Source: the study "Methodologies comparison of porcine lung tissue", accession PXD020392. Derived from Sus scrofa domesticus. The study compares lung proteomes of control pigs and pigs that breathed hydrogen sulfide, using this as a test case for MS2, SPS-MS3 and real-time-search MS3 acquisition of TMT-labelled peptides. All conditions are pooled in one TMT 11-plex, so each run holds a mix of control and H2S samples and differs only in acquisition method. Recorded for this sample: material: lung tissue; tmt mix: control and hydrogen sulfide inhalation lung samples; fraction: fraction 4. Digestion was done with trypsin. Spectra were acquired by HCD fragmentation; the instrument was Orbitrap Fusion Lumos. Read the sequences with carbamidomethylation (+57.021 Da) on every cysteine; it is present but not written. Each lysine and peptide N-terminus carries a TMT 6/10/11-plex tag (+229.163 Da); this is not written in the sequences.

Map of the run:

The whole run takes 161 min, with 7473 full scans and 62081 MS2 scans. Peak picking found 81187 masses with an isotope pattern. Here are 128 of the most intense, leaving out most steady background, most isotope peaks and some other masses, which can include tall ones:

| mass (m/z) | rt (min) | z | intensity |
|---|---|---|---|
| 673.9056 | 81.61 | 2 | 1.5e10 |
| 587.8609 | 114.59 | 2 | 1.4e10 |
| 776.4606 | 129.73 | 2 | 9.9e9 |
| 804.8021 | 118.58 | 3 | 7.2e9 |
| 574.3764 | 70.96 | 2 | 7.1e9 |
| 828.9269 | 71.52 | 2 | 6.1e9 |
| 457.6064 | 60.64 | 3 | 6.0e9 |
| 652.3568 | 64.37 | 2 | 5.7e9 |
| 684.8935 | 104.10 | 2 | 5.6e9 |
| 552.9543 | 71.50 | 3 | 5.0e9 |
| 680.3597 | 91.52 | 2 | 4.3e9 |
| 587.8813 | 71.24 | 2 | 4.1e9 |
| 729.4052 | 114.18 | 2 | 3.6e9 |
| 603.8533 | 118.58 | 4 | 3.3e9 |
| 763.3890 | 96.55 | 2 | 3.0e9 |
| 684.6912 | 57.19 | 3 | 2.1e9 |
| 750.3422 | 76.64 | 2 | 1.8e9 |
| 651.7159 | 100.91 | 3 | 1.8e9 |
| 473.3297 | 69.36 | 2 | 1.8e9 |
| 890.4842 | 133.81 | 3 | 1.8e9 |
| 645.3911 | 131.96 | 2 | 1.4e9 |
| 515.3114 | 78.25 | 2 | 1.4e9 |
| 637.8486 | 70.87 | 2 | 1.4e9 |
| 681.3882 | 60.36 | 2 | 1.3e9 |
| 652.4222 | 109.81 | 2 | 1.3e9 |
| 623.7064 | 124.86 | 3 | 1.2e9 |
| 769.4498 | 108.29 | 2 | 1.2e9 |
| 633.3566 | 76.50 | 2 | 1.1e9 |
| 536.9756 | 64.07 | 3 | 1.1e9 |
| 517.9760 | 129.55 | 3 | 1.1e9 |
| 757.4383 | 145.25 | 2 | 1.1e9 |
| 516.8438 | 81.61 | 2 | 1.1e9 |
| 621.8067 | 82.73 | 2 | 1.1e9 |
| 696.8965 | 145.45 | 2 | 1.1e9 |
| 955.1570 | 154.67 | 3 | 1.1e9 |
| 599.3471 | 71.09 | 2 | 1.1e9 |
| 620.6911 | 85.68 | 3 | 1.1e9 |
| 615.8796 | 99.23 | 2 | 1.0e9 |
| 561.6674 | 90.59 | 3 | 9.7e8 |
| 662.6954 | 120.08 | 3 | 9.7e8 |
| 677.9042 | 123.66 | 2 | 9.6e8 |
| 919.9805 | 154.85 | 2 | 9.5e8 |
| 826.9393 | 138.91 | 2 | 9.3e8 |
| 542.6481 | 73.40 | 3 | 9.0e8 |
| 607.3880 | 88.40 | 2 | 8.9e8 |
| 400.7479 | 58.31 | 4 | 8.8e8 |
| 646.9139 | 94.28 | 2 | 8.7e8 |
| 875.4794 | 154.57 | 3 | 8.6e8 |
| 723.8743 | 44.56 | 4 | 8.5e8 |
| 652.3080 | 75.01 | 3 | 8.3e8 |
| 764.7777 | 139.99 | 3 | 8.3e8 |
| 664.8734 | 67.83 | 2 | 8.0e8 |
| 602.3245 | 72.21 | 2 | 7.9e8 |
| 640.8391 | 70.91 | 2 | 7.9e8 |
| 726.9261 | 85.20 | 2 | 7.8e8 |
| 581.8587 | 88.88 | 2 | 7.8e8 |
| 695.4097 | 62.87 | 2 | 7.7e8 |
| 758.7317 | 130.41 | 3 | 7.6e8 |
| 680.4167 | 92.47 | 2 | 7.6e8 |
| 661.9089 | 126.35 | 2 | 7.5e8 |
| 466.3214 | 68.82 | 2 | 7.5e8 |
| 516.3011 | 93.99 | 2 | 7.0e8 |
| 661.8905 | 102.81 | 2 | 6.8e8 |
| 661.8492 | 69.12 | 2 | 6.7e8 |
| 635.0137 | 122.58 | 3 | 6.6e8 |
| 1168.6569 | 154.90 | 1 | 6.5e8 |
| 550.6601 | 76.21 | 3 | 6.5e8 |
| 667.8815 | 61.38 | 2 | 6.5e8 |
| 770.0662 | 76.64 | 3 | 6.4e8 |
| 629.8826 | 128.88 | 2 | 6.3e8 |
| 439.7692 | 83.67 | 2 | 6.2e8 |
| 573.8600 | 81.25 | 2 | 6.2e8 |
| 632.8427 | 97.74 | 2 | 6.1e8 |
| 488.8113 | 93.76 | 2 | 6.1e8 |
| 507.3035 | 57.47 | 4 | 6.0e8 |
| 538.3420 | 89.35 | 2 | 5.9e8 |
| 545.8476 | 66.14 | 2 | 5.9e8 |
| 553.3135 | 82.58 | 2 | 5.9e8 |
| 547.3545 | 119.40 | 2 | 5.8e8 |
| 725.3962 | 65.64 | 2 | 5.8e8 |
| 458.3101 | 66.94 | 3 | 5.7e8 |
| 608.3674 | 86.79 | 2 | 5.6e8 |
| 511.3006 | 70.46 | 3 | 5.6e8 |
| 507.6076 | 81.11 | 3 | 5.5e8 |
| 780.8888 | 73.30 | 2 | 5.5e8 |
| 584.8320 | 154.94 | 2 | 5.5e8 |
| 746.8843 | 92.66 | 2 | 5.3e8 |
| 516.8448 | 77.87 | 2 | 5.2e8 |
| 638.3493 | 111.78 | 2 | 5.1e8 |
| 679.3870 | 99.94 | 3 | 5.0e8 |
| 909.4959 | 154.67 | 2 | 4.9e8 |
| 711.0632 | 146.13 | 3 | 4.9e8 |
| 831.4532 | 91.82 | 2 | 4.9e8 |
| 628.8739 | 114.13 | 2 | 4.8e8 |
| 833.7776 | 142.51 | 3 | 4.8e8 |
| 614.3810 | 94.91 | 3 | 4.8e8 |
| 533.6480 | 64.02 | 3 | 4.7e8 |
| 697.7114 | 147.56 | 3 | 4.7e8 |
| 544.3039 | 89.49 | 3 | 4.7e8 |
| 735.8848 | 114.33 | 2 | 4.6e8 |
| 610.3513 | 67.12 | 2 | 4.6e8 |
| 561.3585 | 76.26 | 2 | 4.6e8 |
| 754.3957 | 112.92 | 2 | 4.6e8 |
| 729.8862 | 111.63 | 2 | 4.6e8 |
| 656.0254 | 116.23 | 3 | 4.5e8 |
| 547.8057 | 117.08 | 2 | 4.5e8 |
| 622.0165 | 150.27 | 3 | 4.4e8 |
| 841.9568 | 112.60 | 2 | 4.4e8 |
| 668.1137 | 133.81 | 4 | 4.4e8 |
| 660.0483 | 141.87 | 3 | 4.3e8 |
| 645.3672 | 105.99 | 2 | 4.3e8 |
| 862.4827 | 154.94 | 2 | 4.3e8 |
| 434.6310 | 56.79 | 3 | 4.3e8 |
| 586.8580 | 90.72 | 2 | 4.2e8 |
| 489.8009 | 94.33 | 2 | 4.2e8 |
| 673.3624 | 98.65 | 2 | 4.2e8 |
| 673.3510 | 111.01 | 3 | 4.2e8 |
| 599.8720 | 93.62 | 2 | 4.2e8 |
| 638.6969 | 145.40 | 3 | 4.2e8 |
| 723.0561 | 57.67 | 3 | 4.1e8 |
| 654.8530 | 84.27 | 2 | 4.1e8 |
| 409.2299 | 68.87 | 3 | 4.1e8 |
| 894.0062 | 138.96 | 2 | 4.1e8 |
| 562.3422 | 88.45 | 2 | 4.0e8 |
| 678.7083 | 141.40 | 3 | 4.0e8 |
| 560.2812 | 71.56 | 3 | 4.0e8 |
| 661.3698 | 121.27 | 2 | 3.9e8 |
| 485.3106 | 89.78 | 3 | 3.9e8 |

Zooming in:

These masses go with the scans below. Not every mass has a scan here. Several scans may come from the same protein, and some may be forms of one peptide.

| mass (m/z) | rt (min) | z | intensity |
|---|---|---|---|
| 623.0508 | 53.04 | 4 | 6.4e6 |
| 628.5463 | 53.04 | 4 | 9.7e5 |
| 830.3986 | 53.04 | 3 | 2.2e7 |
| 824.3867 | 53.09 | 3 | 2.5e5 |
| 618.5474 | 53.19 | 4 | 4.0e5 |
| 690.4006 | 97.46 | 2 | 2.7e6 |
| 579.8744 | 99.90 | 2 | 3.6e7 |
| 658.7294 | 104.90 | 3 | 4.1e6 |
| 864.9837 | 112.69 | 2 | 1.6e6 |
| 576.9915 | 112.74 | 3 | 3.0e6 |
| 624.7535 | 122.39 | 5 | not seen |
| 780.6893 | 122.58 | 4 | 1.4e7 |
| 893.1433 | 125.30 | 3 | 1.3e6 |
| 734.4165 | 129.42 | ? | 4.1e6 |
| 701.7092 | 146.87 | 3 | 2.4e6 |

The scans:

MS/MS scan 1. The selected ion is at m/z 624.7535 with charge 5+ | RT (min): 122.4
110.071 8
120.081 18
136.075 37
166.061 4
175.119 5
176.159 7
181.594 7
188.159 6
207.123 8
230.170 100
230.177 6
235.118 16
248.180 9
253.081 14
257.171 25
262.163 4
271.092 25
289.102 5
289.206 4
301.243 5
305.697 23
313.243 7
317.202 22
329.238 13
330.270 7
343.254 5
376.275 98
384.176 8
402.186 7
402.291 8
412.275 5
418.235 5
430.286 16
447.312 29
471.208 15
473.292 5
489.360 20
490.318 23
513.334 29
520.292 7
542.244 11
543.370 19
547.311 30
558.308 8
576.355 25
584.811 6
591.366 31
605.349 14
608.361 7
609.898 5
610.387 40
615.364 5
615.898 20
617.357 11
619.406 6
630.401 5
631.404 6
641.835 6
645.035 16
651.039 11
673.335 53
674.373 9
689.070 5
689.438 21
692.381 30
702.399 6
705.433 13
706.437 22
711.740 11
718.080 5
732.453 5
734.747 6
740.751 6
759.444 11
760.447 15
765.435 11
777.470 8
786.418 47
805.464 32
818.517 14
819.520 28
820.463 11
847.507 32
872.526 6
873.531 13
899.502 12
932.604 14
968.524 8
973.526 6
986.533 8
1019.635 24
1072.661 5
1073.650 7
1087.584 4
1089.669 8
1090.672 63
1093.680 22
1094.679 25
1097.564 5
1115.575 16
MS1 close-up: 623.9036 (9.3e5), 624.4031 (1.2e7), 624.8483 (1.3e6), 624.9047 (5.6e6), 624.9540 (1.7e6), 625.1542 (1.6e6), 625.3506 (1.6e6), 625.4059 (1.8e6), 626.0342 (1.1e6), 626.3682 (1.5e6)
Marked peaks: y1+ = 376.275, y2+ = 490.318, y3+ = 591.366, b1+ = 329.238, b3+ = 605.349, b4+ = 692.381, b5+ = 805.464, b7++ = 520.292, b8++ = 584.811, b9++ = 641.835, b10++ = 820.463, b10+++ = 547.311, b12+++ = 617.357, b13+++ = 651.039, y2-NH3+ = 473.292, y4-NH3+ = 702.399, b4-H2O+ = 674.373, a1+ = 301.243, a5+ = 777.470, Imm-H = 110.071, Imm-F = 120.081, Imm-Y = 136.075, whole tag = 230.170
Assignment: VFESLPHENKPLTLSSYQTNK
Probability correct: 99%
Source protein: Cystatin-B (CSTB, Q29290)
Probable co-eluting peptide: VNDDLISEFPHK, charge 3, m/z 624.68; its peaks: y2+ = 513.334, b3+ = 558.308, y3+ = 610.387, b4+ = 673.335, b5+ = 786.418, b6+ = 899.502, y6+ = 973.526, b7+ = 986.533, b8+ = 1115.575

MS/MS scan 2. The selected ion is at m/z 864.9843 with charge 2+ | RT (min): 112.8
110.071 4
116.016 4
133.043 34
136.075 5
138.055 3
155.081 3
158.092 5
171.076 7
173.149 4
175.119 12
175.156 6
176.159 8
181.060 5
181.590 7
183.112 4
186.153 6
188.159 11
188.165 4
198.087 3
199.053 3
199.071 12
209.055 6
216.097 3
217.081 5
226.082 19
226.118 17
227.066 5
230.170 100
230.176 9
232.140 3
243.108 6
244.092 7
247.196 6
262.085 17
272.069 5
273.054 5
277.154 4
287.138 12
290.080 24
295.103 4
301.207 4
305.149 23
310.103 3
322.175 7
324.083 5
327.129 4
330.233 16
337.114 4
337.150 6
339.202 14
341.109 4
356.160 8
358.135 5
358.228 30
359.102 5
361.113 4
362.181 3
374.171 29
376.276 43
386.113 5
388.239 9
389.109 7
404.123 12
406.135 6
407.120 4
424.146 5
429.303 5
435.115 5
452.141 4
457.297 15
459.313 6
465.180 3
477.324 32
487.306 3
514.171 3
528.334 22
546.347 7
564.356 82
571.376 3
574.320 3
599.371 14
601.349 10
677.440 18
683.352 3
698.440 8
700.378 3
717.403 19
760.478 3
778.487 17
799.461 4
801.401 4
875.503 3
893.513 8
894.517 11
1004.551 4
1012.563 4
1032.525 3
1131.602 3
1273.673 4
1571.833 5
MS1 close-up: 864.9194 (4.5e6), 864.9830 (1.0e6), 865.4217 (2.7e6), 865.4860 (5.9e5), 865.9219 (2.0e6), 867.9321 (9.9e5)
Marked peaks: y1+ = 175.119, y2+ = 232.140, y6+ = 717.403, b1+ = 358.228, b2+ = 457.297, b3+ = 528.334, b4+ = 599.371, b5+ = 698.440, b8+ = 1012.563, y1-NH3+ = 158.092, y3-NH3+ = 362.181, y6-NH3+ = 700.378, a1+ = 330.233, a2+ = 429.303, a4+ = 571.376, whole tag = 230.170
Assignment: QVAAVGQEPQLFGR
Probability correct: 99%
Source protein: Antigen peptide transporter 1 (TAP1, A0A0B8RT32)

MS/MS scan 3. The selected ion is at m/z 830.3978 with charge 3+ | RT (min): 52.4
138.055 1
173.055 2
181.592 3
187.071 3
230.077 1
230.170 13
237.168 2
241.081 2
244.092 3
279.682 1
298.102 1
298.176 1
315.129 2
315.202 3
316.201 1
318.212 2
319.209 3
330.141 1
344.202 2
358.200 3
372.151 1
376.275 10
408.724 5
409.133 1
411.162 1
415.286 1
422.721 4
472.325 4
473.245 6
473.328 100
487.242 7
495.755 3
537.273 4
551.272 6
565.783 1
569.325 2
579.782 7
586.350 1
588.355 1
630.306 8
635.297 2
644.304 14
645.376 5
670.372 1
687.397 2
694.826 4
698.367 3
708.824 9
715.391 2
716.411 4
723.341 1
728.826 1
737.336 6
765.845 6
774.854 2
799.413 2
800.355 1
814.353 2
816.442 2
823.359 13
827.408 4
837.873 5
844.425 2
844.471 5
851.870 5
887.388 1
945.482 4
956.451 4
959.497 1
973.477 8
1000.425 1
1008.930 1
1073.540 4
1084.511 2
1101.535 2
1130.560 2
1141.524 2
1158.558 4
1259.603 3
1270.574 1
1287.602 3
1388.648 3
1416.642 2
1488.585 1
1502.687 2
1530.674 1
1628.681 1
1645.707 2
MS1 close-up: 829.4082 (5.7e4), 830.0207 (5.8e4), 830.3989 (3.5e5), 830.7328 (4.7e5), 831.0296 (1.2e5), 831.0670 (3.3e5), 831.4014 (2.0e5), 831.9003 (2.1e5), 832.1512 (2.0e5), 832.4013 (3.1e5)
Marked peaks: y1+ = 376.275, y2+ = 473.328, y2++ = 237.168, y3+ = 588.355, y4+ = 645.376, y5+ = 716.411, y7+ = 844.471, y8+ = 959.497, y10+ = 1073.540, y10++ = 537.273, y13+ = 1388.648, y13++ = 694.826, b3+ = 586.350, b4+ = 715.391, b4++ = 358.200, b5++ = 422.721, b6+ = 973.477, b6++ = 487.242, b7+ = 1101.535, b7++ = 551.272, b8+ = 1158.558, b8++ = 579.782, b9+ = 1287.602, b9++ = 644.304, b10+ = 1416.642, b10++ = 708.824, b11++ = 737.336, b12+ = 1530.674, b12++ = 765.845, b13+ = 1645.707, b13++ = 823.359, b14++ = 851.870, b15++ = 887.388, b18++ = 1008.930, b3-NH3+ = 569.325, b4-NH3+ = 698.367, b5-NH3+ = 827.408, b6-NH3+ = 956.451, b7-NH3+ = 1084.511, b8-NH3+ = 1141.524, b9-NH3+ = 1270.574, b9-H2O++ = 635.297, b11-NH3++ = 728.826, b13-NH3+ = 1628.681, b13-H2O++ = 814.353, b18-NH3++ = 1000.425, a4+ = 687.397, a6+ = 945.482, a8+ = 1130.560, a9+ = 1259.603, a12+ = 1502.687, internal GD = 173.055, internal GE = 187.071, internal GGD = 230.077, internal EGG = 244.092, internal EQG = 315.129, whole tag = 230.170
Assignment: AREEEEQGEEGGDGAAGDPK
Probability correct: 99%
Source protein: PDGFA associated protein 1 (A0A8D1F6M7)

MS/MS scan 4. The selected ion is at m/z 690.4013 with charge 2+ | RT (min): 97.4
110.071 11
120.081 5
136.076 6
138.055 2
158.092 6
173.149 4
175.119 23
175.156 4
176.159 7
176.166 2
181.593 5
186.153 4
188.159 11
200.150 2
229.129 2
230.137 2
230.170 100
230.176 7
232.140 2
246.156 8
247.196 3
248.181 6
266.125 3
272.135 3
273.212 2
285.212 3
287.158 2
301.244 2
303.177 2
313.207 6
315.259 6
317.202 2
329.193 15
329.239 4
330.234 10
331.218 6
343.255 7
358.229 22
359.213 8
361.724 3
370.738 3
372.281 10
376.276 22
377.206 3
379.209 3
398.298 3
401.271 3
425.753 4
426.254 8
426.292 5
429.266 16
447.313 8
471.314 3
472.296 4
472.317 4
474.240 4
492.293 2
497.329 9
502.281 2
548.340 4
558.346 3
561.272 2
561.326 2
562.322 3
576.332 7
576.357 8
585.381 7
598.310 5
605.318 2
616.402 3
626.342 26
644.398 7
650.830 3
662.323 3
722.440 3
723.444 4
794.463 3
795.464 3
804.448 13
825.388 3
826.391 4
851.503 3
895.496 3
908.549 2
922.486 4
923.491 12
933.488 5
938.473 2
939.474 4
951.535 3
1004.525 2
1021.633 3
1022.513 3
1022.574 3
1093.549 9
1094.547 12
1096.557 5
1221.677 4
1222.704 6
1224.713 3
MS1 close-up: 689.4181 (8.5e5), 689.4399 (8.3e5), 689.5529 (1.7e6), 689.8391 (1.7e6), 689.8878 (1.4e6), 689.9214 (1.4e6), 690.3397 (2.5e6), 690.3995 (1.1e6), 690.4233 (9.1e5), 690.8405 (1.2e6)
Marked peaks: y1+ = 376.276, y2+ = 447.313, y3+ = 576.357, y6+ = 951.535, y7+ = 1022.574, b1+ = 358.229, b2+ = 429.266, b3+ = 576.332, b5+ = 804.448, b6+ = 933.488, b7+ = 1004.525, y3-H2O+ = 558.346, a1+ = 330.234, a2+ = 401.271, a3+ = 548.340, Imm-F = 120.081, whole tag = 230.170
Assignment: QAFLDEAK
Probability correct: 99%
Source protein: PWWP domain containing 3A, DNA repair factor (PWWP3A, A0A8D1N7N1)

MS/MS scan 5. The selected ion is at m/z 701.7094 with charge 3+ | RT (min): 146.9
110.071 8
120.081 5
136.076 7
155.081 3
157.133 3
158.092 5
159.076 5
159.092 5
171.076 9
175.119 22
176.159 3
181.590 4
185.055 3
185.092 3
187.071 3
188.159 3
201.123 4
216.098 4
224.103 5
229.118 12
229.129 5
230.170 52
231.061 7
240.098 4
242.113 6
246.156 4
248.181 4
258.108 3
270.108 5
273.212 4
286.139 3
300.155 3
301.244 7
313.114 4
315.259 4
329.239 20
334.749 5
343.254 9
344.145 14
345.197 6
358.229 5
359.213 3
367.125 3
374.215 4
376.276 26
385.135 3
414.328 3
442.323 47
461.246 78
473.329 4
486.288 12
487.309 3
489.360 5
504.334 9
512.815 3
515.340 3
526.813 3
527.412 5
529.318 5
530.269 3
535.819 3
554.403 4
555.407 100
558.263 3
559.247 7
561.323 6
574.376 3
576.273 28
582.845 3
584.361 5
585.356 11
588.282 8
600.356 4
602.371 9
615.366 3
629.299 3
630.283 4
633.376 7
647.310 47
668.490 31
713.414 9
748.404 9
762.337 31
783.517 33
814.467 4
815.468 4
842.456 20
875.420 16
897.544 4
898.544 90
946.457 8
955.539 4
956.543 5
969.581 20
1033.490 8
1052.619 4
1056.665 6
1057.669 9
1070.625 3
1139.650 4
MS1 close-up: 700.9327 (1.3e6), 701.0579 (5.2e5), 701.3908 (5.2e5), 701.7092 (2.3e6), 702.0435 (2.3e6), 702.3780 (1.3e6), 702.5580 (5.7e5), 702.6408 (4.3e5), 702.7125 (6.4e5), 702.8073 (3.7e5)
Marked peaks: y1+ = 175.119, y2+ = 246.156, y3+ = 374.215, y4+ = 461.246, y5+ = 576.273, y6+ = 647.310, y7+ = 762.337, y8+ = 875.420, y9+ = 946.457, y10+ = 1033.490, b1+ = 329.239, b2+ = 442.323, b3+ = 555.407, b4+ = 668.490, b5+ = 783.517, b6+ = 898.544, b7+ = 969.581, b8+ = 1070.625, y1-NH3+ = 158.092, y2-NH3+ = 229.129, y5-H2O+ = 558.263, y5-NH3+ = 559.247, y6-H2O+ = 629.299, y6-NH3+ = 630.283, b8-H2O+ = 1052.619, b9-H2O+ = 1139.650, a1+ = 301.244, a2+ = 414.328, a3+ = 527.412, internal SA = 159.076, internal DA = 187.071, internal LD-CO = 201.123, internal SQ = 216.098, internal LD = 229.118, internal DD = 231.061, internal ALD = 300.155, internal LDD = 344.145, whole tag = 230.170
Assignment: VLILDDATSALDAN(+0.98)SQAR
Probability correct: 99%
Source protein: Antigen peptide transporter 1 (TAP1, A0A0B8RT32)

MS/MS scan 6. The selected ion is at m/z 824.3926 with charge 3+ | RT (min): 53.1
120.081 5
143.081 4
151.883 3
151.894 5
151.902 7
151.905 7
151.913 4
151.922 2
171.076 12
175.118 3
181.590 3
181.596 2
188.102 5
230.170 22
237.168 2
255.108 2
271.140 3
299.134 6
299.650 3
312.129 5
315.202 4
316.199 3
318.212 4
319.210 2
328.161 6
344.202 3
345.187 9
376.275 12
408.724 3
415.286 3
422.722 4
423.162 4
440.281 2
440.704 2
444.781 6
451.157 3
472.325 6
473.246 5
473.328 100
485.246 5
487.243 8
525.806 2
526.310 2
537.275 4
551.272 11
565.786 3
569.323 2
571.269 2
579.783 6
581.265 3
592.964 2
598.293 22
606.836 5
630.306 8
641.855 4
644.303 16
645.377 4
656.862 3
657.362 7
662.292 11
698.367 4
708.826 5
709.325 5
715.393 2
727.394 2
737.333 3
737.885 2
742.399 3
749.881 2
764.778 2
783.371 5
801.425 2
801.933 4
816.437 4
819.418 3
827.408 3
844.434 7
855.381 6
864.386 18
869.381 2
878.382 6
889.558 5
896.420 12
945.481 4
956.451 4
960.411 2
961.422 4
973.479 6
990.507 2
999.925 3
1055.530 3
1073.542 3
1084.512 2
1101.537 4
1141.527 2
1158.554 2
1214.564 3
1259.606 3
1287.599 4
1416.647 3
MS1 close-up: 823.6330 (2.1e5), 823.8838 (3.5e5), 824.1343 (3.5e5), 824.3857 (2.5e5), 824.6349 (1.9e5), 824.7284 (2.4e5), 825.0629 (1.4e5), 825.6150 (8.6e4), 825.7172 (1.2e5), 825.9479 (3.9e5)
Against scan 3, the neutral mass is about 18.02 Da lighter. Shared peaks include scan 3's b9++, b10+, b10++, b11++, y1+, y2+, y2++ and y4+. Shifted by that mass, divided by the ion's charge: that scan's b15++ to 878.382, b18++ to 999.925, y10+ to 1055.530.
Marked peaks: y1+ = 376.275, y2+ = 473.328, y2++ = 237.168, y4+ = 645.377, y10+ = 1055.530, b4+ = 715.393, b5+ = 844.434, b5++ = 422.722, b6+ = 973.479, b6++ = 487.243, b7+ = 1101.537, b7++ = 551.272, b8+ = 1158.554, b8++ = 579.783, b9+ = 1287.599, b9++ = 644.303, b10+ = 1416.647, b10++ = 708.826, b11++ = 737.333, b15++ = 878.382, b18++ = 999.925, b2-NH3+ = 440.281, b3-NH3+ = 569.323, b4-NH3+ = 698.367, b5-NH3+ = 827.408, b6-NH3+ = 956.451, b7-NH3+ = 1084.512, b8-NH3+ = 1141.527, b8-NH3++ = 571.269, b15-H2O++ = 869.381, a5+ = 816.437, a6+ = 945.481, a7+ = 1073.542, a9+ = 1259.606, internal AA = 143.081, whole tag = 230.170, b10++ 13C = 709.325
Assignment: AREEEEQGEEGGD(-18.01)GAAGDPK
Probability correct: 85%
Source protein: PDGFA associated protein 1 (A0A8D1F6M7)

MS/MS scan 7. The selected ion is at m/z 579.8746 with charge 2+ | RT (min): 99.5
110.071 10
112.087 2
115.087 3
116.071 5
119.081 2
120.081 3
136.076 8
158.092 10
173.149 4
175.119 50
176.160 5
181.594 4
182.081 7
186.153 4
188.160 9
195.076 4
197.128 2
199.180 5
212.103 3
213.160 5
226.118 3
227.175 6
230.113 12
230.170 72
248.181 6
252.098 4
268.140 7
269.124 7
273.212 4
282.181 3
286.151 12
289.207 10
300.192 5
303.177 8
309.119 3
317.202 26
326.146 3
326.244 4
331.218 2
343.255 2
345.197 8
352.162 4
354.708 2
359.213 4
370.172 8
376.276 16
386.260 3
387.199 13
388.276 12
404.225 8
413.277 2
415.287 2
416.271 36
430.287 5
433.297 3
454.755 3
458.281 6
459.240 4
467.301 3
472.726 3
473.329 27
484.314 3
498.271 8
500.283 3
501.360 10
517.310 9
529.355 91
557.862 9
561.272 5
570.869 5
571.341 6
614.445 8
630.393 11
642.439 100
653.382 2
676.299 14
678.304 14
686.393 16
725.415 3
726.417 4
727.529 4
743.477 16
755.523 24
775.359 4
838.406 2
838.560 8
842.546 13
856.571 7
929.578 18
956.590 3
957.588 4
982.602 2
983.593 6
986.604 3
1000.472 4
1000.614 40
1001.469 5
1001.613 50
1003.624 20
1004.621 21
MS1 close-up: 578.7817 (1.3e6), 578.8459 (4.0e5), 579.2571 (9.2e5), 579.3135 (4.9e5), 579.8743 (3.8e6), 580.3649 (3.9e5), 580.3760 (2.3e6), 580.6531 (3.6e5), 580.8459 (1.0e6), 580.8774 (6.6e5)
Marked peaks: y1+ = 175.119, y2+ = 303.177, y3+ = 404.225, y4+ = 517.310, y5+ = 630.393, y6+ = 743.477, y7+ = 842.546, b1+ = 317.202, b2+ = 416.271, b3+ = 529.355, b4+ = 642.439, b5+ = 755.523, b6+ = 856.571, y1-NH3+ = 158.092, y2-NH3+ = 286.151, y3-NH3+ = 387.199, y4-NH3+ = 500.283, b6-H2O+ = 838.560, a1+ = 289.207, a2+ = 388.276, a3+ = 501.360, a4+ = 614.445, a5+ = 727.529, p-H2O++ = 570.869, internal LL-CO = 199.180, internal TQ-H2O = 212.103, internal VL = 213.160, internal LL = 227.175, internal TQ = 230.113, internal VLL = 326.244, Imm-R-NH3 = 112.087, whole tag = 230.170
Assignment: SVLLITQR
Probability correct: 50%
Also possible: SVLLLTQR, probability 50%
Mass alone cannot separate the I and L versions.
Source protein: Antigen peptide transporter 1 (TAP1, A0A0B8RT32)

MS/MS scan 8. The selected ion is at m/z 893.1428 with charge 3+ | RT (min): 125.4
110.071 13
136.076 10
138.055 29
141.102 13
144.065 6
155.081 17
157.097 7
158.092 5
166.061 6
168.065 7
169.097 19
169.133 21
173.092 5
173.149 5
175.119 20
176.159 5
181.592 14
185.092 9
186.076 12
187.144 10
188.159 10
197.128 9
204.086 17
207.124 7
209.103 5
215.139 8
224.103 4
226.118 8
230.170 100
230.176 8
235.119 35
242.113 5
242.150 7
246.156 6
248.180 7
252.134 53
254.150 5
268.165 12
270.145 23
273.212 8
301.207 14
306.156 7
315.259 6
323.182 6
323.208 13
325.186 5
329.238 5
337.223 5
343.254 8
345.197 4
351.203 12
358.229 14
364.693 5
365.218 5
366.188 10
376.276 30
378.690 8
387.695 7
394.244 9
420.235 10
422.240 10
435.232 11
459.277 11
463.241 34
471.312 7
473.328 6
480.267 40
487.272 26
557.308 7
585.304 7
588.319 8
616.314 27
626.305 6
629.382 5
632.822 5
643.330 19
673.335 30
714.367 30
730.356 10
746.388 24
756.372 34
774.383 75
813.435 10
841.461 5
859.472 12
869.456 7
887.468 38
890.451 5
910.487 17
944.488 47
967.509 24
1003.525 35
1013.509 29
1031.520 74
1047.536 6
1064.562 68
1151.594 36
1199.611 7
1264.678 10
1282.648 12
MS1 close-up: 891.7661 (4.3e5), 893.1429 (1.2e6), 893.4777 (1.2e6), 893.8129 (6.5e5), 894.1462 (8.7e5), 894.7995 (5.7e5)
Marked peaks: y1+ = 175.119, y2+ = 246.156, y4+ = 480.267, y5+ = 643.330, y6+ = 714.367, y7+ = 813.435, y8+ = 910.487, y9+ = 967.509, y10+ = 1064.562, y11+ = 1151.594, y12+ = 1264.678, b1+ = 301.207, b2+ = 358.229, b3+ = 487.272, b4+ = 616.314, b5+ = 673.335, b6+ = 774.383, b7+ = 887.468, b8+ = 944.488, b9+ = 1031.520, b11+ = 1199.611, y1-NH3+ = 158.092, y3-NH3+ = 366.188, y4-NH3+ = 463.241, y5-NH3+ = 626.305, y10-NH3+ = 1047.536, b6-H2O+ = 756.372, b7-H2O+ = 869.456, b9-H2O+ = 1013.509, b12-H2O+ = 1282.648, a1+ = 273.212, a3+ = 459.277, a4+ = 588.319, a6+ = 746.388, a7+ = 859.472, a9+ = 1003.525, internal PA-CO = 141.102, internal PG = 155.081, internal SP-CO = 157.097, internal PA = 169.097, internal PV-CO = 169.133, internal AT = 173.092, internal SP = 185.092, internal TL-CO = 187.144, internal PV = 197.128, internal PH-CO = 207.124, internal HA = 209.103, internal TL = 215.139, internal GSP-H2O = 224.103, internal PH = 235.119, internal GSP = 242.113, internal PGP = 252.134, internal GPV = 254.150, internal PVA = 268.165, internal PAT = 270.145, internal PHA = 306.156, internal GPVA = 325.186, internal PGPV = 351.203, internal PGPVA = 422.240, internal PGPVAY = 585.304, Imm-H = 110.071, Imm-Y = 136.076, whole tag = 230.170
Assignment: AGEEGTLGSPATLLSPGPVAYPHAR
Probability correct: 99%
Source protein: PWWP domain containing 3A, DNA repair factor (PWWP3A, A0A8D1N7N1)

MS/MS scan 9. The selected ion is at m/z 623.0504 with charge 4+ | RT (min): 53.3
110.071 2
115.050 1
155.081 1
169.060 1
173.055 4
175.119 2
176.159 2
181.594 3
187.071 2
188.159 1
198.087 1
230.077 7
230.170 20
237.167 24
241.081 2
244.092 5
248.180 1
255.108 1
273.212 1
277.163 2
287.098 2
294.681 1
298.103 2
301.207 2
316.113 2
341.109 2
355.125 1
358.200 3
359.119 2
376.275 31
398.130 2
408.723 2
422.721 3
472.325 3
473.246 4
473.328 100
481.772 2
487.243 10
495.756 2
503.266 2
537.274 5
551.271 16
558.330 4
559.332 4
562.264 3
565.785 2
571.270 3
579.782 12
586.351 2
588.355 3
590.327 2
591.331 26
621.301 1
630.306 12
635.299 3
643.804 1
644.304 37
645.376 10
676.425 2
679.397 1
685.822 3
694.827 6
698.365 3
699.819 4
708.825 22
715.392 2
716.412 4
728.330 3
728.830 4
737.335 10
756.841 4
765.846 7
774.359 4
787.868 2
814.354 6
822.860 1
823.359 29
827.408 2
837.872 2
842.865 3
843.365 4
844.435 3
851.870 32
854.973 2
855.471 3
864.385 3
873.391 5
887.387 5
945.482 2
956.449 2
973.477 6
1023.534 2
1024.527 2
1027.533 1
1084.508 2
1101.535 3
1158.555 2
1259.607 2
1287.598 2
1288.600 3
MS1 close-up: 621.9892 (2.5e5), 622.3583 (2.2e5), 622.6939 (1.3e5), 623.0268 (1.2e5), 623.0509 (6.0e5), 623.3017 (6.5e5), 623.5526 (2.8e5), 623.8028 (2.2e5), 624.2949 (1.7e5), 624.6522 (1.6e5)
The same neutral mass as scan 3, in a different charge state. Shared peaks include scan 3's y1+, y2+, y2++, y3+, y4+, y5+, y10++ and y13++.
Marked peaks: y1+ = 376.275, y2+ = 473.328, y2++ = 237.167, y3+ = 588.355, y3++ = 294.681, y4+ = 645.376, y5+ = 716.412, y10++ = 537.274, y13++ = 694.827, b1+ = 301.207, b3+ = 586.351, b4+ = 715.392, b4++ = 358.200, b5+ = 844.435, b5++ = 422.721, b6+ = 973.477, b6++ = 487.243, b7+ = 1101.535, b7++ = 551.271, b8+ = 1158.555, b8++ = 579.782, b9+ = 1287.598, b9++ = 644.304, b10++ = 708.825, b11++ = 737.335, b12++ = 765.846, b13++ = 823.359, b14++ = 851.870, b15++ = 887.387, y13-H2O++ = 685.822, b4-NH3+ = 698.365, b5-NH3+ = 827.408, b6-NH3+ = 956.449, b7-NH3+ = 1084.508, b8-NH3++ = 571.270, b9-H2O++ = 635.299, b10-H2O++ = 699.819, b11-H2O++ = 728.330, b12-H2O++ = 756.841, b13-H2O++ = 814.354, b14-H2O++ = 842.865, a1+ = 273.212, a6+ = 945.482, a9+ = 1259.607, internal GG = 115.050, internal GE-H2O = 169.060, internal GD = 173.055, internal GE = 187.071, internal GGD = 230.077, internal EGG = 244.092, internal GGDG = 287.098, internal GEE-H2O = 298.103, internal GEE = 316.113, internal EGGD = 359.119, whole tag = 230.170, b11-H2O++ 13C = 728.830, b14-H2O++ 13C = 843.365, b9+ 13C = 1288.600
Assignment: AREEEEQGEEGGDGAAGDPK
Probability correct: 99%
Source protein: PDGFA associated protein 1 (A0A8D1F6M7)

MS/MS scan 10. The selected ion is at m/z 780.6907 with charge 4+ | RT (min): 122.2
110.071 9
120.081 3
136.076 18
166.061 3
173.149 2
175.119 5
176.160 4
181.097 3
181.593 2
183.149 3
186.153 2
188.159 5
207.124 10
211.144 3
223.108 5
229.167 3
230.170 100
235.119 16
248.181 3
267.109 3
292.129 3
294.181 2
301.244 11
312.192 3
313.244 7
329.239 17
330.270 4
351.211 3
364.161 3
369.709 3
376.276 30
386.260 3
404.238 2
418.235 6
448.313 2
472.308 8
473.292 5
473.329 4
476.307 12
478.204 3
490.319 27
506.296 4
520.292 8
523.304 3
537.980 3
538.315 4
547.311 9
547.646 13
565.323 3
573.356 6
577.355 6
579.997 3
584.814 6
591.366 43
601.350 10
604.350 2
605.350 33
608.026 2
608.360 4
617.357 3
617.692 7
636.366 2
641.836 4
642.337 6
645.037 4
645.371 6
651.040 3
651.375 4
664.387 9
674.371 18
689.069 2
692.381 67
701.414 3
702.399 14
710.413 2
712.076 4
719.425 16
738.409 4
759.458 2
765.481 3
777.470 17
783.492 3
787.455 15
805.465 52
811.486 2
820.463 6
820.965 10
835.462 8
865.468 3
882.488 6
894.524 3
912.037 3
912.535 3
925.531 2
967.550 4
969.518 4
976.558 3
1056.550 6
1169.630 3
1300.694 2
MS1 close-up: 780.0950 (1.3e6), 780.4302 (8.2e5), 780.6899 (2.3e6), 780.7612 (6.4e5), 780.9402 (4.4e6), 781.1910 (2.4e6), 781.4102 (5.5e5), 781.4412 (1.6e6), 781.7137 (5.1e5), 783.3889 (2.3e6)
Same neutral mass as scan 1, in a different charge state and at about the same time. Shared peaks include that scan's b9++, b10++, b10+++, b12+++, b13+++, y1+, y2+ and y3+.
Marked peaks: y1+ = 376.276, y2+ = 490.319, y3+ = 591.366, y4+ = 719.425, y5+ = 882.488, y6+ = 969.518, y7+ = 1056.550, y8+ = 1169.630, y13++ = 976.558, y13+++ = 651.375, b1+ = 329.239, b2+ = 476.307, b3+ = 605.350, b4+ = 692.381, b5+ = 805.465, b7++ = 520.292, b8++ = 584.814, b9++ = 641.836, b10++ = 820.463, b10+++ = 547.311, b12++ = 925.531, b12+++ = 617.357, b13+++ = 651.040, y2-H2O+ = 472.308, y2-NH3+ = 473.292, y3-H2O+ = 573.356, y4-H2O+ = 701.414, y4-NH3+ = 702.399, y4-H2O++ = 351.211, y5-NH3+ = 865.468, b4-H2O+ = 674.371, b5-H2O+ = 787.455, b13-NH3++ = 967.550, a1+ = 301.244, a2+ = 448.313, a3+ = 577.355, a4+ = 664.387, a5+ = 777.470, internal LP-CO = 183.149, internal PH-CO = 207.124, internal LP = 211.144, internal PH = 235.119, internal HE = 267.109, internal YQ = 292.129, internal PLT-H2O = 294.181, internal PLT = 312.192, internal PHE = 364.161, internal PHEN = 478.204, internal ENK = 601.350, internal HENK = 738.409, internal PHENK = 835.462, Imm-H = 110.071, Imm-F = 120.081, Imm-Y = 136.076, whole tag = 230.170, b10+++ 13C = 547.646, b9++ 13C = 642.337, b10++ 13C = 820.965
Assignment: VFESLPHENKPLTLSSYQTNK
Probability correct: 99%
Source protein: Cystatin-B (CSTB, Q29290)

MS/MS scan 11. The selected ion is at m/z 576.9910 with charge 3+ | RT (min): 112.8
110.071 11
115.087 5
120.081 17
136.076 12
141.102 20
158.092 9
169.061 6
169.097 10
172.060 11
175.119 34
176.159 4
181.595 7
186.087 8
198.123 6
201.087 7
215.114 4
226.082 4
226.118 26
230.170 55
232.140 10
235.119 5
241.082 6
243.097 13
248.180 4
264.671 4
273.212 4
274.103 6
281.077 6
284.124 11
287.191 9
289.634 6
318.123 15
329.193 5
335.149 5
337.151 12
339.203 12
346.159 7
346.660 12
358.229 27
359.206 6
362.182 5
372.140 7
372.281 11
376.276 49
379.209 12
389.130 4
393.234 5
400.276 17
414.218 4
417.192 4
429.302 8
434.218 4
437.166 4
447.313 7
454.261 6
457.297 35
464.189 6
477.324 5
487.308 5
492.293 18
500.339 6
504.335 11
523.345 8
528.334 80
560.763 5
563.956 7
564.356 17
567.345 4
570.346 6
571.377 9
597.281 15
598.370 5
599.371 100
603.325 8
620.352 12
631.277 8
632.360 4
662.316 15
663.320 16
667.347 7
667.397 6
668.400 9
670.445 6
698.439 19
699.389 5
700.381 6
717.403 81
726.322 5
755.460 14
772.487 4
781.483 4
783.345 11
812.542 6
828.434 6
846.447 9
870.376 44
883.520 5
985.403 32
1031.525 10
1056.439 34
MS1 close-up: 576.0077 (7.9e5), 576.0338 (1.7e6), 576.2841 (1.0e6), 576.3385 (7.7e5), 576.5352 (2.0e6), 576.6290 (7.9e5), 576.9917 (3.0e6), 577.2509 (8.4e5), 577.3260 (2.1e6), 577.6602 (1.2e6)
The same neutral mass as scan 2, in a different charge state and at about the same time. Recurring here: scan 2's b1+, b2+, b3+, b4+, b5+, y1+, y2+ and y6+.
Marked peaks: y1+ = 175.119, y2+ = 232.140, y3+ = 379.209, y4+ = 492.293, y5+ = 620.352, y6+ = 717.403, y6++ = 359.206, y7+ = 846.447, y9+ = 1031.525, b1+ = 358.229, b2+ = 457.297, b3+ = 528.334, b4+ = 599.371, b5+ = 698.439, b6+ = 755.460, b7+ = 883.520, y1-NH3+ = 158.092, y2-NH3+ = 215.114, y3-NH3+ = 362.182, y3-NH3++ = 181.595, y5-NH3+ = 603.325, y6-NH3+ = 700.381, y7-H2O+ = 828.434, a2+ = 429.302, a3+ = 500.339, a4+ = 571.377, a5+ = 670.445, internal GQ = 186.087, internal PQ-CO = 198.123, internal PQ = 226.118, internal PQL = 339.203, Imm-F = 120.081, whole tag = 230.170
Assignment: QVAAVGQEPQLFGR
Probability correct: 99%
Source protein: Antigen peptide transporter 1 (TAP1, A0A0B8RT32)

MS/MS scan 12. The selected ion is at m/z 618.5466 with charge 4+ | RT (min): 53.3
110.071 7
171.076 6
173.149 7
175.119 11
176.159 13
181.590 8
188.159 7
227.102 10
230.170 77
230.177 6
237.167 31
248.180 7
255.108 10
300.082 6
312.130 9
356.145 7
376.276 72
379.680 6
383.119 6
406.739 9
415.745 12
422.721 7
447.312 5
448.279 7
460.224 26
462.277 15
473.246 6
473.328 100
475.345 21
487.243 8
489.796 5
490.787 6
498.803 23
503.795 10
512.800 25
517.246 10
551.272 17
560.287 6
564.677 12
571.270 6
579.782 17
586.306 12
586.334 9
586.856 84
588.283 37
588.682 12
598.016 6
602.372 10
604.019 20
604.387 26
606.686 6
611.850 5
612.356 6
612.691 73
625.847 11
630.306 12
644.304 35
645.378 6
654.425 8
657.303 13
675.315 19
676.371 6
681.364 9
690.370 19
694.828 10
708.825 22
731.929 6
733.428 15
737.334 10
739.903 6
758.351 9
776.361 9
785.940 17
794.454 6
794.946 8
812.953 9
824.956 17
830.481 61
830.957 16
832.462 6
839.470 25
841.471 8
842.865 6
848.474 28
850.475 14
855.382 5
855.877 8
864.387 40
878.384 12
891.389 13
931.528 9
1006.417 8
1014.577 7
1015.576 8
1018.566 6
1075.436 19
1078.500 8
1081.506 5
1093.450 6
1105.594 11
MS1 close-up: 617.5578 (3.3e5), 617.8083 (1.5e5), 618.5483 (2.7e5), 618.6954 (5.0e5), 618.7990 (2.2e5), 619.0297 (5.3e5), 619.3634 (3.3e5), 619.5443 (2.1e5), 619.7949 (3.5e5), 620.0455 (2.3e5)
Same neutral mass as scan 6, at another charge and at about the same time. Recurring here: scan 6's b9++, b10++, b11++, b15++, y1+, y2+, y2++ and y4+.
Marked peaks: y1+ = 376.276, y2+ = 473.328, y2++ = 237.167, y4+ = 645.378, b5++ = 422.721, b6++ = 487.243, b7++ = 551.272, b8++ = 579.782, b9++ = 644.304, b10++ = 708.825, b11++ = 737.334, b14++ = 842.865, b15++ = 878.384, b8-NH3++ = 571.270, whole tag = 230.170
Assignment: AREEEEQGEEGGD(-18.01)GAAGDPK
Probability correct: 85%
Source protein: PDGFA associated protein 1 (A0A8D1F6M7)

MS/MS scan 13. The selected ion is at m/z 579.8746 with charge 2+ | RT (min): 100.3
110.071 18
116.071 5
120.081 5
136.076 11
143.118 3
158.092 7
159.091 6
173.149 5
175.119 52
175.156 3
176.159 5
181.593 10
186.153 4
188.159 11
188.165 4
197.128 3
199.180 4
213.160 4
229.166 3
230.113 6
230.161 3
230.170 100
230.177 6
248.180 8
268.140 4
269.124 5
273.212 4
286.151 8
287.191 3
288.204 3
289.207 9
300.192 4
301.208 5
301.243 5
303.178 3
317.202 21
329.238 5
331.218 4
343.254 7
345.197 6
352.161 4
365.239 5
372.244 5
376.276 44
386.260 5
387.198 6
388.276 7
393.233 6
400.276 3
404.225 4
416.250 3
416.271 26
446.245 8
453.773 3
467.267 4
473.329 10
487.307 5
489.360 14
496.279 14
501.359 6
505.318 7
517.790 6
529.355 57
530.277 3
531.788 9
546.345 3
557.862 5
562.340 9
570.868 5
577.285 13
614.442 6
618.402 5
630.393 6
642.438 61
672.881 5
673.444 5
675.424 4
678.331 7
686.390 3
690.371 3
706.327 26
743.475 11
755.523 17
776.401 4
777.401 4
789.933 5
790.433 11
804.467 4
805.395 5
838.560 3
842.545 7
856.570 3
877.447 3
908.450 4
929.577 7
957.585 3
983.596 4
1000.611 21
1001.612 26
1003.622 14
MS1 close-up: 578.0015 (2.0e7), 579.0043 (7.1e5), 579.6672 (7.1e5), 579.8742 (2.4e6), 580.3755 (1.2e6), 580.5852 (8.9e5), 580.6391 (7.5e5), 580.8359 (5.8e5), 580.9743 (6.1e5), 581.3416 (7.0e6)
Marked peaks: y1+ = 175.119, y2+ = 303.178, y3+ = 404.225, y5+ = 630.393, y6+ = 743.475, y6++ = 372.244, y7+ = 842.545, b1+ = 317.202, b2+ = 416.271, b3+ = 529.355, b4+ = 642.438, b5+ = 755.523, b6+ = 856.570, y1-NH3+ = 158.092, y2-NH3+ = 286.151, y3-NH3+ = 387.198, b6-H2O+ = 838.560, a1+ = 289.207, a2+ = 388.276, a3+ = 501.359, a4+ = 614.442, p-H2O++ = 570.868, whole tag = 230.170
Assignment: SVLLITQR
Probability correct: 50%
Also possible: SVLLLTQR, probability 50%
Mass alone cannot separate the I and L versions.
Source protein: Antigen peptide transporter 1 (TAP1, A0A0B8RT32)

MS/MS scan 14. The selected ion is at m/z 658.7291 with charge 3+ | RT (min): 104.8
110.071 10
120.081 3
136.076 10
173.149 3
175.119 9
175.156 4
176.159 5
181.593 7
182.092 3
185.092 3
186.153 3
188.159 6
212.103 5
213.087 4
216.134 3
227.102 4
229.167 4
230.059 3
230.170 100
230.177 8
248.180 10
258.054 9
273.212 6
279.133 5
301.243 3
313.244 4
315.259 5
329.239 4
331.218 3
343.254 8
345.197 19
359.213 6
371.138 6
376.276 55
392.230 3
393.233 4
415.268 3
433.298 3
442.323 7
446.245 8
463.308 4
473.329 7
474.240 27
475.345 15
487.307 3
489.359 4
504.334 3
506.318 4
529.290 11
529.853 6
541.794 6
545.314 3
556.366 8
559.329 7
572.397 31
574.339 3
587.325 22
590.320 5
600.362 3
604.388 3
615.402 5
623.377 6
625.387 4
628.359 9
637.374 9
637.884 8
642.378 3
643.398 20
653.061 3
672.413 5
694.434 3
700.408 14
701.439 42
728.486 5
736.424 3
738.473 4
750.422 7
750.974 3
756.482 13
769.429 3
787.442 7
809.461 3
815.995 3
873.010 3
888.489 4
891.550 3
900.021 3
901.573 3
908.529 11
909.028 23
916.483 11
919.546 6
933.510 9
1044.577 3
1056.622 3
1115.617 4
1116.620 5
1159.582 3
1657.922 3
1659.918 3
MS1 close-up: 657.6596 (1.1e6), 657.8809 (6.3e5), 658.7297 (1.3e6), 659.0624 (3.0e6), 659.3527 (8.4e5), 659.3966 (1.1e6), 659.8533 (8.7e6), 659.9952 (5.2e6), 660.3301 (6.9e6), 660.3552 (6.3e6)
Marked peaks: y1+ = 376.276, y2+ = 475.345, y3+ = 604.388, y4+ = 701.439, y5++ = 529.853, y7++ = 637.884, y8++ = 694.434, y9++ = 750.974, b1+ = 345.197, b2+ = 474.240, b3+ = 587.325, b4+ = 700.408, b5+ = 787.442, b6+ = 916.483, b7++ = 637.374, b9++ = 750.422, b5-H2O+ = 769.429, a2+ = 446.245, a3+ = 559.329, a4+ = 672.413, a6+ = 888.489, internal SEK = 574.339, whole tag = 230.170
Assignment: DELLSEKPEVK
Probability correct: 99%
Source protein: Nuclear factor 1 (NFIA, A0A8D2AC92)

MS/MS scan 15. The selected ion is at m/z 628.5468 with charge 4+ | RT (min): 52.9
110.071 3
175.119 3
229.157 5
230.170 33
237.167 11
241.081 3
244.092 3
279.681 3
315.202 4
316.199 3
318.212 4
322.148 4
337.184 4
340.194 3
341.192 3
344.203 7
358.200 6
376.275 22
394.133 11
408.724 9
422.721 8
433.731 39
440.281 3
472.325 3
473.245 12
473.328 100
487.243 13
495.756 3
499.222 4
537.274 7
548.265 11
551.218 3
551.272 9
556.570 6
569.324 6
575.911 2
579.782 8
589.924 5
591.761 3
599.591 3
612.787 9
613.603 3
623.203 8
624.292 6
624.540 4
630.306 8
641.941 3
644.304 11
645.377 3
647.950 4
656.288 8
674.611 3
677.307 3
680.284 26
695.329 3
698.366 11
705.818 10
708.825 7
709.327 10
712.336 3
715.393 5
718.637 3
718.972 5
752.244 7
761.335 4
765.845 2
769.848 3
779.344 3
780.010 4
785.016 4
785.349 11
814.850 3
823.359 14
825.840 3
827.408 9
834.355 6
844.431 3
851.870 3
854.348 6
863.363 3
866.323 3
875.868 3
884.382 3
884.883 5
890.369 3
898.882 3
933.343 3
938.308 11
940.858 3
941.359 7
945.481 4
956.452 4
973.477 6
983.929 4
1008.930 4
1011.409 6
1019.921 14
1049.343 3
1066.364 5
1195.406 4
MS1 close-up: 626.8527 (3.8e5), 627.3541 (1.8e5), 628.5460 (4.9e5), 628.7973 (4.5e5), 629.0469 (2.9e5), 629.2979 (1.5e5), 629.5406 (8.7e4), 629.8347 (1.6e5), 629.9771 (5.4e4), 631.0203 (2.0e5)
Marked peaks: no ion series assigned
Assignment: none found

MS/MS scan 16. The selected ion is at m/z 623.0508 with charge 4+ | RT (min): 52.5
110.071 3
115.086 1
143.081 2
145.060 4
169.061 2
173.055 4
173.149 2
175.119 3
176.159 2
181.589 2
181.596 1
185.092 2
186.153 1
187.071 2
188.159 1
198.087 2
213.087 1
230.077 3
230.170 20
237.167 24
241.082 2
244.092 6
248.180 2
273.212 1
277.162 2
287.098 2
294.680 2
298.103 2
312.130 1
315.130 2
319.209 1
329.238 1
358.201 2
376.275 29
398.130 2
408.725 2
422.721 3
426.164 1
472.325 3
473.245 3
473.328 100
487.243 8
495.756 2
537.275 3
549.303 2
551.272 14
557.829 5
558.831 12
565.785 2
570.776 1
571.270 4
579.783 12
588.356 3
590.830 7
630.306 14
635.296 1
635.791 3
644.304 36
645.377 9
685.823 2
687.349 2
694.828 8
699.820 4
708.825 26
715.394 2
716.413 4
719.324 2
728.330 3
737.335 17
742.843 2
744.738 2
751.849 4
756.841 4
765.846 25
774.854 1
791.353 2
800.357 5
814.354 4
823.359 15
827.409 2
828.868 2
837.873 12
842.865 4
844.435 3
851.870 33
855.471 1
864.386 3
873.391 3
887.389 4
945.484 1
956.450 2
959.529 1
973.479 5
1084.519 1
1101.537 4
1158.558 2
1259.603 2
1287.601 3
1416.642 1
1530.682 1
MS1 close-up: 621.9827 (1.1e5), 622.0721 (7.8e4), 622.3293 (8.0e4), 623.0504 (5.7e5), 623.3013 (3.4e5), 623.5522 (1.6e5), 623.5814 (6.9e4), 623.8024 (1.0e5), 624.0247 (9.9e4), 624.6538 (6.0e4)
The same precursor as scan 9. Recurring here: scan 9's y2+, y2++, y3+, y3++, y4+, y5+, y10++ and y13++.
Marked peaks: y1+ = 376.275, y2+ = 473.328, y2++ = 237.167, y3+ = 588.356, y3++ = 294.680, y4+ = 645.377, y5+ = 716.413, y10++ = 537.275, y13++ = 694.828, b4+ = 715.394, b4++ = 358.201, b5+ = 844.435, b5++ = 422.721, b6+ = 973.479, b6++ = 487.243, b7+ = 1101.537, b7++ = 551.272, b8+ = 1158.558, b8++ = 579.783, b9+ = 1287.601, b9++ = 644.304, b10+ = 1416.642, b10++ = 708.825, b11++ = 737.335, b12+ = 1530.682, b12++ = 765.846, b13++ = 823.359, b14++ = 851.870, b15++ = 887.389, y13-H2O++ = 685.823, b5-NH3+ = 827.409, b6-NH3+ = 956.450, b7-NH3+ = 1084.519, b8-H2O++ = 570.776, b8-NH3++ = 571.270, b9-H2O++ = 635.296, b9-NH3++ = 635.791, b10-H2O++ = 699.820, b11-H2O++ = 728.330, b12-H2O++ = 756.841, b13-H2O++ = 814.354, b14-H2O++ = 842.865, a1+ = 273.212, a6+ = 945.484, a9+ = 1259.603, internal AA-CO = 115.086, internal AA = 143.081, internal GD-CO = 145.060, internal GE-H2O = 169.061, internal GD = 173.055, internal DP-CO = 185.092, internal GE = 187.071, internal DP = 213.087, internal GGD = 230.077, internal EGG = 244.092, internal GGDG = 287.098, internal EQG = 315.130, whole tag = 230.170
Assignment: AREEEEQGEEGGDGAAGDPK
Probability correct: 99%
Source protein: PDGFA associated protein 1 (A0A8D1F6M7)

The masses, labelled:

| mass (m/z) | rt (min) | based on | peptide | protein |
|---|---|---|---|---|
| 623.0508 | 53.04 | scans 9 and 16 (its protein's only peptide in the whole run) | AREEEEQGEEGGDGAAGDPK | PDGFA associated protein 1 (A0A8D1F6M7) (rests on one peptide) |
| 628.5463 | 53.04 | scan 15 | unknown | - |
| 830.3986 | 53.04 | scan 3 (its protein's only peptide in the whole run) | AREEEEQGEEGGDGAAGDPK | PDGFA associated protein 1 (A0A8D1F6M7) (rests on one peptide) |
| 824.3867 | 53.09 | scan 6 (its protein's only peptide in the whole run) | AREEEEQGEEGGD(-18.01)GAAGDPK | PDGFA associated protein 1 (A0A8D1F6M7) (rests on one peptide) |
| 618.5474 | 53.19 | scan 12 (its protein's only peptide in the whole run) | AREEEEQGEEGGD(-18.01)GAAGDPK | PDGFA associated protein 1 (A0A8D1F6M7) (rests on one peptide) |
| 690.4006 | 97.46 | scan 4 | QAFLDEAK | PWWP3A |
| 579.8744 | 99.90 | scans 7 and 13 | SVLLITQR (I or L uncertain) | TAP1 |
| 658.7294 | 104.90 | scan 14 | DELLSEKPEVK | NFIA |
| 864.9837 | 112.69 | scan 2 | QVAAVGQEPQLFGR | TAP1 |
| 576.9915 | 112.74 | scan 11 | QVAAVGQEPQLFGR | TAP1 |
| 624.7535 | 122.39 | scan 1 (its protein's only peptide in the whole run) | VFESLPHENKPLTLSSYQTNK | CSTB (rests on one peptide) |
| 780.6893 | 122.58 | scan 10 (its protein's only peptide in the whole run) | VFESLPHENKPLTLSSYQTNK | CSTB (rests on one peptide) |
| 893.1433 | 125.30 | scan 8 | AGEEGTLGSPATLLSPGPVAYPHAR | PWWP3A |
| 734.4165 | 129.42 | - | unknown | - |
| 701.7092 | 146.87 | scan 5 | VLILDDATSALDAN(+0.98)SQAR | TAP1 |

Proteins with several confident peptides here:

- Scans 2, 5, 7, 11 and 13: 3 peptides of Antigen peptide transporter 1 (TAP1, A0A0B8RT32). These scans cover residues 576-589, 659-676 and 691-698 of its 746 residues.
- Scans 4 and 8: 2 peptides of PWWP domain containing 3A, DNA repair factor (PWWP3A, A0A8D1N7N1). These scans cover residues 203-227 and 356-363 of its 649 residues.